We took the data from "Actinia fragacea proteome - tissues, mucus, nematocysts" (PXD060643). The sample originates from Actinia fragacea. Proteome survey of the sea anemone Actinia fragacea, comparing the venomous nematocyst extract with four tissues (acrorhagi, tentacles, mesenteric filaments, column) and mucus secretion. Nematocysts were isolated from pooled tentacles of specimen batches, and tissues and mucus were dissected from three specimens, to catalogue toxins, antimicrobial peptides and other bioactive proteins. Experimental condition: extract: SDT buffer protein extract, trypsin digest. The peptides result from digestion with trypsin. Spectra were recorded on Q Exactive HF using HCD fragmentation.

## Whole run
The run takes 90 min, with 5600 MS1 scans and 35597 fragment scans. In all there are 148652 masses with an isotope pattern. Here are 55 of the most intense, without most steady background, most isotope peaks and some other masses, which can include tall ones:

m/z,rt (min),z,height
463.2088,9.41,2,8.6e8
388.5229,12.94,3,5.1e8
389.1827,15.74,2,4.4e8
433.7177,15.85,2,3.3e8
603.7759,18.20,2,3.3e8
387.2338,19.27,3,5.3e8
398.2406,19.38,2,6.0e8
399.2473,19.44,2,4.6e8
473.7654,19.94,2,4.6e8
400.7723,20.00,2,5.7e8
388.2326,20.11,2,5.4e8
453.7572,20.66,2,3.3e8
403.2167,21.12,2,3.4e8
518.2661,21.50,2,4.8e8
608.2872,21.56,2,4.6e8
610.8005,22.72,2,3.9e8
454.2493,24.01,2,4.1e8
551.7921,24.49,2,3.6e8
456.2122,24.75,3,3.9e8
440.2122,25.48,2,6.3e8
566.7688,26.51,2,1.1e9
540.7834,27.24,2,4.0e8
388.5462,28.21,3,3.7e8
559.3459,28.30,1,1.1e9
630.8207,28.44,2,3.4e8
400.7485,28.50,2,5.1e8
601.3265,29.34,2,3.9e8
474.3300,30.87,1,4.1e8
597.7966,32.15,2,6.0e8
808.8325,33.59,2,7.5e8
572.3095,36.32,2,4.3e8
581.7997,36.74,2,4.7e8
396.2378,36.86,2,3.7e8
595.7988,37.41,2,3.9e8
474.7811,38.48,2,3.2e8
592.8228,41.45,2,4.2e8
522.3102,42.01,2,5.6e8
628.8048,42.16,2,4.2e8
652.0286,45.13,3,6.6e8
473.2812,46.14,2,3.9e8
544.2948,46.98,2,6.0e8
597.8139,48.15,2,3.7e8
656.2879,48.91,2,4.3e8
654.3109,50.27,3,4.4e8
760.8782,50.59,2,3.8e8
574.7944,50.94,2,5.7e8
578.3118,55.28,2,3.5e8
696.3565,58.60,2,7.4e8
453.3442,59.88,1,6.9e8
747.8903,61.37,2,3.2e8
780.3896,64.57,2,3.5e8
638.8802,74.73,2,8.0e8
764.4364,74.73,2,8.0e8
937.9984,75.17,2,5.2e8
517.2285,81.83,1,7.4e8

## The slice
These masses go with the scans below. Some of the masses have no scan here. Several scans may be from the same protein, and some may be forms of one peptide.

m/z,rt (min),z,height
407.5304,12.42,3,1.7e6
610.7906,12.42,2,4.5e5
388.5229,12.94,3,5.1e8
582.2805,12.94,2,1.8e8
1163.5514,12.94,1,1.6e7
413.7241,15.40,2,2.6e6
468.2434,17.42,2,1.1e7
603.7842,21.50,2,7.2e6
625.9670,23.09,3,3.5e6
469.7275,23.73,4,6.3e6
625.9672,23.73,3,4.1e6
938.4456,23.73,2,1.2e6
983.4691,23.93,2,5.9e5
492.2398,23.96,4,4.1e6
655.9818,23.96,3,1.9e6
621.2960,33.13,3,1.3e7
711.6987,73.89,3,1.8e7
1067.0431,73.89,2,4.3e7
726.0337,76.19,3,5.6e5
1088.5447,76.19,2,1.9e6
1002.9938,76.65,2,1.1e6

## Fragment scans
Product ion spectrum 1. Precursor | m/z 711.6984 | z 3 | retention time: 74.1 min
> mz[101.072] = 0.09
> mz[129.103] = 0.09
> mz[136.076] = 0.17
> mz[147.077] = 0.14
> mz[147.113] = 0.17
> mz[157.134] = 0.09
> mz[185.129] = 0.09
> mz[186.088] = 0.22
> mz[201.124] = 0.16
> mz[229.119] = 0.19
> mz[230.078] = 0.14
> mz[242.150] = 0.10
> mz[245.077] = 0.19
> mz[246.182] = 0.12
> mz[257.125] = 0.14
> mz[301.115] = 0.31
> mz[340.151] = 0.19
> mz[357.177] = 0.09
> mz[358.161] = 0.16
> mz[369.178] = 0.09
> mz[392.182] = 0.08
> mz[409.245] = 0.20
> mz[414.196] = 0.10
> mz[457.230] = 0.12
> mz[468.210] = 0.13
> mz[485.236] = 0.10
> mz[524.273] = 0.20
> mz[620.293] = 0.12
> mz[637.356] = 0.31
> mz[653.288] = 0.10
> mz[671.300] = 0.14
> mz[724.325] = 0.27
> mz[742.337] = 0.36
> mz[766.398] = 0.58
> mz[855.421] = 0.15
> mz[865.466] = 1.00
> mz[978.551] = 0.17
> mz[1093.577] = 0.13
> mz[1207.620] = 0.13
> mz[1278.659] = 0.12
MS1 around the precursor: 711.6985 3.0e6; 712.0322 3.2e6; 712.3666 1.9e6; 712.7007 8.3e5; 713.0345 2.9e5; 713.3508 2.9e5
Potential peptides:
- EDLQGQAIANDIVELDYVK | secure, 99%
From: a variant or close relative of Uncharacterized protein LOC116290938 (LOC116290938, A0A6P8HMQ5, Actinia tenebrosa)
Fragment assignments:
* 147.113 = y1
* 246.182 = y2
* 409.245 = y3
* 524.273 = y4
* 637.356 = y5
* 766.398 = y6
* 865.466 = y7
* 978.551 = y8
* 1093.577 = y9
* 1207.620 = y10
* 1278.659 = y11
* 245.077 = b2
* 358.161 = b3
* 671.300 = b6
* 742.337 = b7
* 855.421 = b8
* 129.103 = y1-H2O
* 340.151 = b3-H2O
* 468.210 = b4-H2O
* 653.288 = b6-H2O
* 724.325 = b7-H2O
* 157.134 = internal AI-CO
* 185.129 = internal AI
* 186.088 = internal QG
* 201.124 = internal DL-CO
* 229.119 = internal DL
* 230.078 = internal ND
* 242.150 = internal LQ
* 257.125 = internal GQA
* 301.115 = internal AND
* 357.177 = internal DLQ
* 392.182 = internal LDY
* 414.196 = internal DLQG
* 457.230 = internal DIVE
* 101.072 = Q immonium
* 136.076 = Y immonium

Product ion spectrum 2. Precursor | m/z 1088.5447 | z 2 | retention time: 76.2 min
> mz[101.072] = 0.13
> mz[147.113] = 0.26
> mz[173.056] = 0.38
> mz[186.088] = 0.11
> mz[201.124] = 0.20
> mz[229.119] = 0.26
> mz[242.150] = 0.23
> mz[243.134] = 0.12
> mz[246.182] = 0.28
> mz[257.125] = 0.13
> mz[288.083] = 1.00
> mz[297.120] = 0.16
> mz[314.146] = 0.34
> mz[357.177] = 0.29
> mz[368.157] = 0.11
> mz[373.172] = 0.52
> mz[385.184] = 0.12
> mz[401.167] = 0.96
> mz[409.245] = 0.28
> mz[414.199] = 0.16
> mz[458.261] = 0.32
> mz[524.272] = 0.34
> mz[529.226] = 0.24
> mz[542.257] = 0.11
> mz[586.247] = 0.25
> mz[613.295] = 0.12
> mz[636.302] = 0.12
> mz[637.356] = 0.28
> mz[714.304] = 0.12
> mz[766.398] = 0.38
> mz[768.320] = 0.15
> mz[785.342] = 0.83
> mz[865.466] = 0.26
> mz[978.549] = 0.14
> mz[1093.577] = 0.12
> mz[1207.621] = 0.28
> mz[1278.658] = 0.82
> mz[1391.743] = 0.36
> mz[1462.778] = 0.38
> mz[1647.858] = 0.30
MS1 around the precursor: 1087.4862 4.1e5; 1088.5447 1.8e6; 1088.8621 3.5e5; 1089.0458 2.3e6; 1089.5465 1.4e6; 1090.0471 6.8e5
Relative to scan 1, the neutral mass is about 43.00 Da heavier. Shared peaks include scan 1's y4, y5, y6, y7, y8, y9, y10 and y11. Shifted by that mass: scan 1's b2 to 288.083, b3 to 401.167, b6 to 714.304, b7 to 785.342.
Potential peptides:
- (carb)-EDLQGQAIANDIVELDYVK | probable, 90%
From: a variant or close relative of Uncharacterized protein LOC116290938 (LOC116290938, A0A6P8HMQ5, Actinia tenebrosa)
Fragment assignments:
* 147.113 = y1
* 246.182 = y2
* 409.245 = y3
* 524.272 = y4
* 637.356 = y5
* 766.398 = y6
* 865.466 = y7
* 978.549 = y8
* 1093.577 = y9
* 1207.621 = y10
* 1278.658 = y11
* 1391.743 = y12
* 1462.778 = y13
* 1647.858 = y15
* 173.056 = b1
* 288.083 = b2
* 401.167 = b3
* 529.226 = b4
* 586.247 = b5
* 714.304 = b6
* 785.342 = b7
* 768.320 = b7-NH3
* 373.172 = a3
* 186.088 = internal QG
* 201.124 = internal DL-CO
* 229.119 = internal DL
* 242.150 = internal LQ
* 243.134 = internal EL
* 257.125 = internal GQA
* 314.146 = internal QGQ
* 357.177 = internal DLQ
* 385.184 = internal QGQA
* 414.199 = internal DLQG
* 101.072 = Q immonium

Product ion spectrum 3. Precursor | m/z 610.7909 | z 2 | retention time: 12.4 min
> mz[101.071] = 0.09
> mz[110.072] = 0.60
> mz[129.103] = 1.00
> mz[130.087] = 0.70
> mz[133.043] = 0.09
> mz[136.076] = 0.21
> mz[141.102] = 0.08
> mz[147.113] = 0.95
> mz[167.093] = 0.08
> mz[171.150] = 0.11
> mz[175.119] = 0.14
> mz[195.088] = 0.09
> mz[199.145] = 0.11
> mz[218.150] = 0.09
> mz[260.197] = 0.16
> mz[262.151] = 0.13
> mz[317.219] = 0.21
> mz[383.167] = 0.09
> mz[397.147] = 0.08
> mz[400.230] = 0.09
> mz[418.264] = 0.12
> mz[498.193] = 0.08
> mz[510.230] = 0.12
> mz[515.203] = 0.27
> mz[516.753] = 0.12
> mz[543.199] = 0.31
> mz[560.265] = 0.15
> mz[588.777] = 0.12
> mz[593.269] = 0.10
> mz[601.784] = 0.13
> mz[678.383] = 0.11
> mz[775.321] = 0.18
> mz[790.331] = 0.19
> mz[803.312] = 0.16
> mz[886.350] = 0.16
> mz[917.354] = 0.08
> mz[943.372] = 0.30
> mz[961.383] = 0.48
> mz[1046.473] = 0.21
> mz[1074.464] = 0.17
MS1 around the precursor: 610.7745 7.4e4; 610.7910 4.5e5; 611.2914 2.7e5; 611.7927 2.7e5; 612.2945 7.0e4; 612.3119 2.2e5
Potential peptides:
- TSH(cam)C(cam)PYTGLK | probable, 90%
From: Uncharacterized protein LOC116290938 (LOC116290938, A0A6P8HMQ5, Actinia tenebrosa)
Fragment assignments:
* 147.113 = y1
* 260.197 = y2
* 317.219 = y3
* 418.264 = y4
* 678.383 = y6
* 516.753 = y8++
* 560.265 = y9++
* 383.167 = b3
* 543.199 = b4
* 803.312 = b6
* 961.383 = b8
* 1074.464 = b9
* 129.103 = y1-H2O
* 130.087 = y1-NH3
* 886.350 = b7-H2O
* 943.372 = b8-H2O
* 515.203 = a4
* 775.321 = a6
* 1046.473 = a9
* 601.784 = precursor-H2O++
* 110.072 = H immonium
* 133.043 = C(cam) immonium
* 136.076 = Y immonium

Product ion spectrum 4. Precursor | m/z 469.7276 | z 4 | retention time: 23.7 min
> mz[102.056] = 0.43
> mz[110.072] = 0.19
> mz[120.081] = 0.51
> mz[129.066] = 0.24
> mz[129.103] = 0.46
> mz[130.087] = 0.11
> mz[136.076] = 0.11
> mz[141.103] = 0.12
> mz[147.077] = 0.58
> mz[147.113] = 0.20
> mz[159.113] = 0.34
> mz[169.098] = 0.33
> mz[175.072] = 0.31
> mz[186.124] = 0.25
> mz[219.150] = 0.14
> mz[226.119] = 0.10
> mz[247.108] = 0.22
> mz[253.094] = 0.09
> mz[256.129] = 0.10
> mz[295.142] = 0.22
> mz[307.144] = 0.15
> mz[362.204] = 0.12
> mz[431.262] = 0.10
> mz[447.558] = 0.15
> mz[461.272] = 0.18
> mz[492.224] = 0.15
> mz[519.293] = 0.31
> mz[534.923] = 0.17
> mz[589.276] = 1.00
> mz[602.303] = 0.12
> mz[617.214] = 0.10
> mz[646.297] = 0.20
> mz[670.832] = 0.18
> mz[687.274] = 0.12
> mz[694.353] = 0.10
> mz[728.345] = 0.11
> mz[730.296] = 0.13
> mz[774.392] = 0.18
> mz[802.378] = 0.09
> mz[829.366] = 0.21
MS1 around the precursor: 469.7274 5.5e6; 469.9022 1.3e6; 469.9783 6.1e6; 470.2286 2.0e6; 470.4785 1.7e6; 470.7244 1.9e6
Potential peptides:
- SSVFDHGC(cam)IVK(cam)PGQC(cam)K | probable, 90%
From: Uncharacterized protein LOC116290938 (LOC116290938, A0A6P8HMQ5, Actinia tenebrosa)
Fragment assignments:
* 147.113 = y1
* 307.144 = y2
* 492.224 = y4
* 589.276 = y5
* 295.142 = y5++
* 774.392 = y6
* 602.303 = y10++
* 670.832 = y11++
* 447.558 = y11+++
* 728.345 = y12++
* 534.923 = y13+++
* 175.072 = b2
* 129.103 = y1-H2O
* 130.087 = y1-NH3
* 256.129 = b3-H2O
* 147.077 = a2
* 253.094 = internal DH
* 110.072 = H immonium
* 120.081 = F immonium

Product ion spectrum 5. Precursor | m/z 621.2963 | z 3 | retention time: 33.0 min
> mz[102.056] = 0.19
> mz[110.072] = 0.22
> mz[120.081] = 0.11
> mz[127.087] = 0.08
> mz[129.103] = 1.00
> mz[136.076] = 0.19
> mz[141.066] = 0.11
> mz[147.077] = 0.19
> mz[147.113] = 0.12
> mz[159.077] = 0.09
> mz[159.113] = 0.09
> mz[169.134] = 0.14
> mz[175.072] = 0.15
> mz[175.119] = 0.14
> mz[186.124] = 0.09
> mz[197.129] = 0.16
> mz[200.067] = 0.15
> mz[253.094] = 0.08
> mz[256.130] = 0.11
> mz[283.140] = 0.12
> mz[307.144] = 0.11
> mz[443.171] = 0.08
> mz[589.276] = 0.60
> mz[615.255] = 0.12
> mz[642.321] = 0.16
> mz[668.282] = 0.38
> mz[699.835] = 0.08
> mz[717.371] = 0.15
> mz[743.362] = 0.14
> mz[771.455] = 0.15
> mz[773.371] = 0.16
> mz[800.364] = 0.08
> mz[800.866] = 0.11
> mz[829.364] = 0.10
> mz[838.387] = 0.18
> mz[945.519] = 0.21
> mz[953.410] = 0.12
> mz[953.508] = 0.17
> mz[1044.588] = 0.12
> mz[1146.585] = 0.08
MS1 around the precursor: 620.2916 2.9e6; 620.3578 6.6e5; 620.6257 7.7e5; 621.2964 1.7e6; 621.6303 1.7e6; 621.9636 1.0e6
Against scan 4, the neutral mass is about 14.01 Da lighter. Recurring here: that scan's y1, y2 and y5.
Potential peptides:
- (carb)-SSVFDHGC(cam)IVKPGQC(cam)K | favoured, 80%
From: Uncharacterized protein LOC116290938 (LOC116290938, A0A6P8HMQ5, Actinia tenebrosa), if the peptide is right
Fragment assignments:
* 147.113 = y1
* 307.144 = y2
* 589.276 = y5
* 717.371 = y6
* 1146.585 = y10
* 642.321 = y11++
* 699.835 = y12++
* 773.371 = y13++
* 129.103 = y1-H2O
* 200.067 = b2-H2O
* 283.140 = internal PGQ
* 443.171 = internal PGQC(cam)
* 110.072 = H immonium
* 120.081 = F immonium

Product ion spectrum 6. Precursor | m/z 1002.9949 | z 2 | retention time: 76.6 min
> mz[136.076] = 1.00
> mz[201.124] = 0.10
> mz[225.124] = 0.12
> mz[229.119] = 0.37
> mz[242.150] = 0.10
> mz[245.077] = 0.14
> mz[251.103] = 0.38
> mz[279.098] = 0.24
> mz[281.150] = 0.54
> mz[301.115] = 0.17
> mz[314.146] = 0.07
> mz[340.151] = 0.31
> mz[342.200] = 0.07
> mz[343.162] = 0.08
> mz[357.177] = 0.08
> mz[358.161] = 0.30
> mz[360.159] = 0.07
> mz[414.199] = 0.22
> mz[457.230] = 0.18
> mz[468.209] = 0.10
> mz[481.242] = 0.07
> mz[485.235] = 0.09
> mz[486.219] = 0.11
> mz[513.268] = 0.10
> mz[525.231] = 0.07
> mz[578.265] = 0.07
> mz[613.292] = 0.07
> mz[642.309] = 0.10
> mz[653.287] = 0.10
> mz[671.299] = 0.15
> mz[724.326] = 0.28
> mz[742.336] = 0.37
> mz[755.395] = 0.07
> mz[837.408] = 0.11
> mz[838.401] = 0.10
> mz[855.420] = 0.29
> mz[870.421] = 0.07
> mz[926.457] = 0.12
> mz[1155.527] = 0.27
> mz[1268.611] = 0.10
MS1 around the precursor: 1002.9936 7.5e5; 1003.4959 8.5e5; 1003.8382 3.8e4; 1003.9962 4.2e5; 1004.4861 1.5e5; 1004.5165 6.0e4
Compared with scan 1, this peptide measures about 128.10 Da lighter. Shared peaks include scan 1's b2, b3, b6, b7 and b8. Moved by the same mass: scan 1's y3 to 281.150 (y2 here).
Potential peptides:
- EDLQGQAIANDIVELDYV | secure, 99%
From: a variant or close relative of Uncharacterized protein LOC116290938 (LOC116290938, A0A6P8HMQ5, Actinia tenebrosa)
Fragment assignments:
* 281.150 = y2
* 245.077 = b2
* 358.161 = b3
* 486.219 = b4
* 671.299 = b6
* 742.336 = b7
* 855.420 = b8
* 926.457 = b9
* 1155.527 = b11
* 1268.611 = b12
* 340.151 = b3-H2O
* 468.209 = b4-H2O
* 525.231 = b5-H2O
* 653.287 = b6-H2O
* 724.326 = b7-H2O
* 837.408 = b8-H2O
* 838.401 = b8-NH3
* 201.124 = internal DL-CO
* 229.119 = internal DL
* 242.150 = internal LQ
* 251.103 = internal DY-CO
* 279.098 = internal DY
* 301.115 = internal AND
* 314.146 = internal QGQ
* 342.200 = internal IVE
* 343.162 = internal NDI
* 357.177 = internal DLQ
* 414.199 = internal DLQG
* 457.230 = internal DIVE
* 136.076 = Y immonium

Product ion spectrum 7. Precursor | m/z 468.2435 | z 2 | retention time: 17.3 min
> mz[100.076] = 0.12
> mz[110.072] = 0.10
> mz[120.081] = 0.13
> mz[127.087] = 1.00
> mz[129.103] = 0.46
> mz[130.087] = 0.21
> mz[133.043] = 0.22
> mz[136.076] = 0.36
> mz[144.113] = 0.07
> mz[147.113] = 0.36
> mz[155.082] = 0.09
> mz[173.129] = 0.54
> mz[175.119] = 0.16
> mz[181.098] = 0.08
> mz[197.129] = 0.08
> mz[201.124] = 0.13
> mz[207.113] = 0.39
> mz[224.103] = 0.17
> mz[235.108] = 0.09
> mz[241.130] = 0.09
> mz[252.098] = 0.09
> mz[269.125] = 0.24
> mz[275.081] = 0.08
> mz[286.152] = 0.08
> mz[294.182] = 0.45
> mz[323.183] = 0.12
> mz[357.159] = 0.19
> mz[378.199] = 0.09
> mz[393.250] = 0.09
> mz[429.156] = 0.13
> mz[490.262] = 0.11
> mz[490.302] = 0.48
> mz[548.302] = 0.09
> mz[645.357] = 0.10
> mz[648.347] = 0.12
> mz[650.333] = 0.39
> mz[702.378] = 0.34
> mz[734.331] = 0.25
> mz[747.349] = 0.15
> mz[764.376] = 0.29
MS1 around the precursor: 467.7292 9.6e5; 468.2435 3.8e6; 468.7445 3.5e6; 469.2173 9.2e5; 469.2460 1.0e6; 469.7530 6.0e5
Potential peptides:
- (carb)-KNC(cam)PVFK | probable, 90%
From: Uncharacterized protein LOC116290938 (LOC116290938, A0A6P8HMQ5, Actinia tenebrosa)
Fragment assignments:
* 147.113 = y1
* 294.182 = y2
* 393.250 = y3
* 490.302 = y4
* 650.333 = y5
* 764.376 = y6
* 286.152 = b2
* 129.103 = y1-H2O
* 130.087 = y1-NH3
* 747.349 = y6-NH3
* 269.125 = b2-NH3
* 429.156 = b3-NH3
* 144.113 = a1
* 357.159 = internal C(cam)PV
* 120.081 = F immonium
* 133.043 = C(cam) immonium

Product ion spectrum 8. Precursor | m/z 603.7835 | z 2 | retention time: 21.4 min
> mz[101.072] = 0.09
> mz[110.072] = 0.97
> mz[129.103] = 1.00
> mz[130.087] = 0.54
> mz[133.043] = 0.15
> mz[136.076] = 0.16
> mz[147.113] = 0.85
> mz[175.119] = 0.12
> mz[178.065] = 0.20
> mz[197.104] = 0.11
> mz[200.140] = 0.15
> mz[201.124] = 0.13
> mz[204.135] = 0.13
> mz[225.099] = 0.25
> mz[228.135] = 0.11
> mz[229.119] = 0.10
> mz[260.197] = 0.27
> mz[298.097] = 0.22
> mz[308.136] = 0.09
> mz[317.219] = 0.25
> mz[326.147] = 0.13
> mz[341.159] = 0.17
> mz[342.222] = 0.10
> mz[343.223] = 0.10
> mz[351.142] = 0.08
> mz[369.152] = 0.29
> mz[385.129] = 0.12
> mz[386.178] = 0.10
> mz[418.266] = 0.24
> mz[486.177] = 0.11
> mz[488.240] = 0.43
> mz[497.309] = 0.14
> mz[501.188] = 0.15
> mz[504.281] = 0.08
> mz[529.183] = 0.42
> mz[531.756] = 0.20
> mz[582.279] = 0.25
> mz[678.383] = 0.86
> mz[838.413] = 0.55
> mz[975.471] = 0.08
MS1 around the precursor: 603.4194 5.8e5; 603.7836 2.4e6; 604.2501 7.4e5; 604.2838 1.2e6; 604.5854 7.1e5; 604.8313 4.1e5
Against scan 3, this peptide measures about 14.01 Da lighter. The peaks in common include scan 3's y1, y2, y3, y4 and y6. Shifted by that mass: that scan's b3 to 369.152, b4 to 529.183.
Potential peptides:
- (carb)-TSHC(cam)PYTGLK | probable, 90%
From: Uncharacterized protein LOC116290938 (LOC116290938, A0A6P8HMQ5, Actinia tenebrosa)
Fragment assignments:
* 147.113 = y1
* 260.197 = y2
* 317.219 = y3
* 418.266 = y4
* 678.383 = y6
* 838.413 = y7
* 975.471 = y8
* 488.240 = y8++
* 531.756 = y9++
* 369.152 = b3
* 529.183 = b4
* 129.103 = y1-H2O
* 130.087 = y1-NH3
* 351.142 = b3-H2O
* 341.159 = a3
* 501.188 = a4
* 197.104 = internal SH-CO
* 225.099 = internal SH
* 298.097 = internal HC(cam)
* 385.129 = internal SHC(cam)
* 110.072 = H immonium
* 133.043 = C(cam) immonium
* 136.076 = Y immonium

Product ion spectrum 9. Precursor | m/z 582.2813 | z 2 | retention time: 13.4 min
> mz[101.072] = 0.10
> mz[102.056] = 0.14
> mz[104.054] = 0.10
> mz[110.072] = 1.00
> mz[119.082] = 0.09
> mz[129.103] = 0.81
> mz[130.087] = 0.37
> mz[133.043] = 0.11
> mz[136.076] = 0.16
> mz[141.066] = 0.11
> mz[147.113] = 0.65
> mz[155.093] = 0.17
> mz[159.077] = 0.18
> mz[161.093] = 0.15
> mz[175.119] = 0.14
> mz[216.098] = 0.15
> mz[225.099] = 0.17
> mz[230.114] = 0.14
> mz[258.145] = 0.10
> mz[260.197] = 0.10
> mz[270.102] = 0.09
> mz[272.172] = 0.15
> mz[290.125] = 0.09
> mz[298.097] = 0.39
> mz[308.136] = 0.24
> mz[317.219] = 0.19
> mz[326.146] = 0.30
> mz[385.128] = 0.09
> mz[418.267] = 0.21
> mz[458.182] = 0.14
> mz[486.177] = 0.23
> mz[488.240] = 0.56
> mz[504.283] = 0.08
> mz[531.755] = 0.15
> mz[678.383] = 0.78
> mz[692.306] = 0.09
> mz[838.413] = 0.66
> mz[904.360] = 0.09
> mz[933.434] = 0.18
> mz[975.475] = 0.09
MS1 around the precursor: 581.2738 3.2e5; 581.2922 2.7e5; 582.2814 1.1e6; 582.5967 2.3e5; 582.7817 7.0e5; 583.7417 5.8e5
Against scan 3, the neutral mass is about 57.02 Da lighter. The peaks in common include that scan's y1, y2, y3, y4 and y6. Moved by the same mass, divided by the ion's charge: that scan's b3 to 326.146, b4 to 486.177, b8 to 904.360, y8++ to 488.240, y9++ to 531.755.
Potential peptides:
- TSHC(cam)PYTGLK | secure, 99%
From: Uncharacterized protein LOC116290938 (LOC116290938, A0A6P8HMQ5, Actinia tenebrosa)
Fragment assignments:
* 147.113 = y1
* 260.197 = y2
* 317.219 = y3
* 418.267 = y4
* 678.383 = y6
* 838.413 = y7
* 975.475 = y8
* 488.240 = y8++
* 531.755 = y9++
* 326.146 = b3
* 486.177 = b4
* 904.360 = b8
* 129.103 = y1-H2O
* 130.087 = y1-NH3
* 308.136 = b3-H2O
* 161.093 = a2
* 458.182 = a4
* 141.066 = internal TG-H2O
* 159.077 = internal TG
* 225.099 = internal SH
* 270.102 = internal HC(cam)-CO
* 298.097 = internal HC(cam)
* 385.128 = internal SHC(cam)
* 110.072 = H immonium
* 133.043 = C(cam) immonium
* 136.076 = Y immonium

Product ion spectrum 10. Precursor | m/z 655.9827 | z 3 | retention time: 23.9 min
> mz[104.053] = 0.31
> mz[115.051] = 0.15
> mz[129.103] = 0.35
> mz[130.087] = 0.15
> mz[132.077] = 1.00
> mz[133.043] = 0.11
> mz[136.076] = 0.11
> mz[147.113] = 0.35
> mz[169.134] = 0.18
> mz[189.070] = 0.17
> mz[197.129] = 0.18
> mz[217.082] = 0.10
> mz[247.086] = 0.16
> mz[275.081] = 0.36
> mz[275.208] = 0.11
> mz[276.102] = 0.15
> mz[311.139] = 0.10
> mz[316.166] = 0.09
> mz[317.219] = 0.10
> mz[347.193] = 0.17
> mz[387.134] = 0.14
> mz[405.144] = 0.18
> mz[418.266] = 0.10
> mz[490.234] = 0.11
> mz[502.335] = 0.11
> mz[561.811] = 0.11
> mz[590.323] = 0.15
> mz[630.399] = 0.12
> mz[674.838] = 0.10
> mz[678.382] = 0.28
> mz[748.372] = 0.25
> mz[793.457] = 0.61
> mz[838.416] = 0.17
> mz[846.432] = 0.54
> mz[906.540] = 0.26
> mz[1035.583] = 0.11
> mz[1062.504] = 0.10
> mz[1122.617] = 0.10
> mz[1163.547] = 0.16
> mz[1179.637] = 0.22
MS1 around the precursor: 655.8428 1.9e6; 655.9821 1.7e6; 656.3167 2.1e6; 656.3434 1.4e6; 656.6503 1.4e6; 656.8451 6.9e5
Relative to scan 3, this peptide measures about 745.36 Da heavier. Shared peaks include that scan's y1, y3, y4 and y6.
Potential peptides:
- NC(cam)PVFK(cam)TSHC(cam)PYTGLK | probable, 90%
From: Uncharacterized protein LOC116290938 (LOC116290938, A0A6P8HMQ5, Actinia tenebrosa)
Fragment assignments:
* 147.113 = y1
* 317.219 = y3
* 418.266 = y4
* 678.382 = y6
* 838.416 = y7
* 1062.504 = y9
* 1163.547 = y10
* 674.838 = y11++
* 748.372 = y12++
* 846.432 = y14++
* 275.081 = b2
* 129.103 = y1-H2O
* 130.087 = y1-NH3
* 247.086 = a2
* 133.043 = C(cam) immonium
* 136.076 = Y immonium

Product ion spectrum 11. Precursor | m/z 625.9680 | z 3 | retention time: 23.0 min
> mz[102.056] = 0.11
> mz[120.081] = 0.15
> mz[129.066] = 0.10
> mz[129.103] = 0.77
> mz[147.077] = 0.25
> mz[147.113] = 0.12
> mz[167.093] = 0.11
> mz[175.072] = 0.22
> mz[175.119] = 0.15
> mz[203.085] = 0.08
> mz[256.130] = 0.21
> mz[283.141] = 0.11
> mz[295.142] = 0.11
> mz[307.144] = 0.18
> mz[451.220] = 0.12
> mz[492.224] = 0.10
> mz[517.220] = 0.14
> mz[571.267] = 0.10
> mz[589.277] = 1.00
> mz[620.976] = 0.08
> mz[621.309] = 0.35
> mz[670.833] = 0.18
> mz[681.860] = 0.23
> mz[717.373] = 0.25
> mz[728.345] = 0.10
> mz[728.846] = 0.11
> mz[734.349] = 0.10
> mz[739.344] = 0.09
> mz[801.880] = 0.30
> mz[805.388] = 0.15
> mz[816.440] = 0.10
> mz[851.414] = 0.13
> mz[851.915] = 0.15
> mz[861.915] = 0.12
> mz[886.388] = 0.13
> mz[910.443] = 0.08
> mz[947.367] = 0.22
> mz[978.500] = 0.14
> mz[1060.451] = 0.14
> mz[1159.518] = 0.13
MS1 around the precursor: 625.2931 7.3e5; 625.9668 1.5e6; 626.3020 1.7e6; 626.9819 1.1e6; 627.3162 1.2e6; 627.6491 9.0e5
Same neutral mass as scan 4, at another charge. A modification may sit on another residue here, which would move the fragments between the two sites. Shared peaks include that scan's b2, y1, y2, y4, y5, y5++, y11++ and y12++.
Potential peptides:
- SSVFDH(cam)GC(cam)IVKPGQC(cam)K | favoured, 75%
From: Uncharacterized protein LOC116290938 (LOC116290938, A0A6P8HMQ5, Actinia tenebrosa), if the peptide is right
Fragment assignments:
* 147.113 = y1
* 307.144 = y2
* 492.224 = y4
* 589.277 = y5
* 295.142 = y5++
* 717.373 = y6
* 816.440 = y7
* 670.833 = y11++
* 728.345 = y12++
* 801.880 = y13++
* 851.414 = y14++
* 175.072 = b2
* 947.367 = b8
* 1060.451 = b9
* 1159.518 = b10
* 129.103 = y1-H2O
* 256.130 = b3-H2O
* 147.077 = a2
* 283.141 = internal PGQ
* 120.081 = F immonium
* 728.846 = y12++ 13C
* 851.915 = y14++ 13C

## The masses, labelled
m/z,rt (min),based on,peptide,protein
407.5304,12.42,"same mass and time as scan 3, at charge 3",TSH(cam)C(cam)PYTGLK,Uncharacterized protein LOC116290938 (A0A6P8HMQ5)
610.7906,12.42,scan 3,TSH(cam)C(cam)PYTGLK,Uncharacterized protein LOC116290938 (A0A6P8HMQ5)
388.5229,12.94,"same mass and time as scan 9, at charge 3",TSHC(cam)PYTGLK,Uncharacterized protein LOC116290938 (A0A6P8HMQ5)
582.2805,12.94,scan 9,TSHC(cam)PYTGLK,Uncharacterized protein LOC116290938 (A0A6P8HMQ5)
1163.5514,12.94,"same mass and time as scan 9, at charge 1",TSHC(cam)PYTGLK,Uncharacterized protein LOC116290938 (A0A6P8HMQ5)
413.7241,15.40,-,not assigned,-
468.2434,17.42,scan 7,(carb)-KNC(cam)PVFK,Uncharacterized protein LOC116290938 (A0A6P8HMQ5)
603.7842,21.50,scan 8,(carb)-TSHC(cam)PYTGLK,Uncharacterized protein LOC116290938 (A0A6P8HMQ5)
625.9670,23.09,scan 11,SSVFDH(cam)GC(cam)IVKPGQC(cam)K (uncertain),"Uncharacterized protein LOC116290938 (A0A6P8HMQ5), if the peptide is right"
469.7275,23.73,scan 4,SSVFDHGC(cam)IVK(cam)PGQC(cam)K,Uncharacterized protein LOC116290938 (A0A6P8HMQ5)
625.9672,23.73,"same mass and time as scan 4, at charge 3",SSVFDHGC(cam)IVK(cam)PGQC(cam)K,Uncharacterized protein LOC116290938 (A0A6P8HMQ5)
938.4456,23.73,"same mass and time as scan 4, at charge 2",SSVFDHGC(cam)IVK(cam)PGQC(cam)K,Uncharacterized protein LOC116290938 (A0A6P8HMQ5)
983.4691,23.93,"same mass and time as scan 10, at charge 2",NC(cam)PVFK(cam)TSHC(cam)PYTGLK,Uncharacterized protein LOC116290938 (A0A6P8HMQ5)
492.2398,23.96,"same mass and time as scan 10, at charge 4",NC(cam)PVFK(cam)TSHC(cam)PYTGLK,Uncharacterized protein LOC116290938 (A0A6P8HMQ5)
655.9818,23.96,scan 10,NC(cam)PVFK(cam)TSHC(cam)PYTGLK,Uncharacterized protein LOC116290938 (A0A6P8HMQ5)
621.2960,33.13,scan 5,(carb)-SSVFDHGC(cam)IVKPGQC(cam)K (uncertain),"Uncharacterized protein LOC116290938 (A0A6P8HMQ5), if the peptide is right"
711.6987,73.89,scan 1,EDLQGQAIANDIVELDYVK,a variant or close relative of Uncharacterized protein LOC116290938 (A0A6P8HMQ5)
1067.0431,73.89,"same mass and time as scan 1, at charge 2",EDLQGQAIANDIVELDYVK,a variant or close relative of Uncharacterized protein LOC116290938 (A0A6P8HMQ5)
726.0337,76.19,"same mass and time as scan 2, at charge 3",(carb)-EDLQGQAIANDIVELDYVK,a variant or close relative of Uncharacterized protein LOC116290938 (A0A6P8HMQ5)
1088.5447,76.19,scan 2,(carb)-EDLQGQAIANDIVELDYVK,a variant or close relative of Uncharacterized protein LOC116290938 (A0A6P8HMQ5)
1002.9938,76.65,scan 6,EDLQGQAIANDIVELDYV,a variant or close relative of Uncharacterized protein LOC116290938 (A0A6P8HMQ5)

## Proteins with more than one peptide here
- Scans 1, 2, 3, 4, 6, 7, 8, 9 and 10: 6 peptides of Uncharacterized protein LOC116290938 (LOC116290938, A0A6P8HMQ5, Actinia tenebrosa) or of its close relatives. Scans 5 and 11 may belong here too.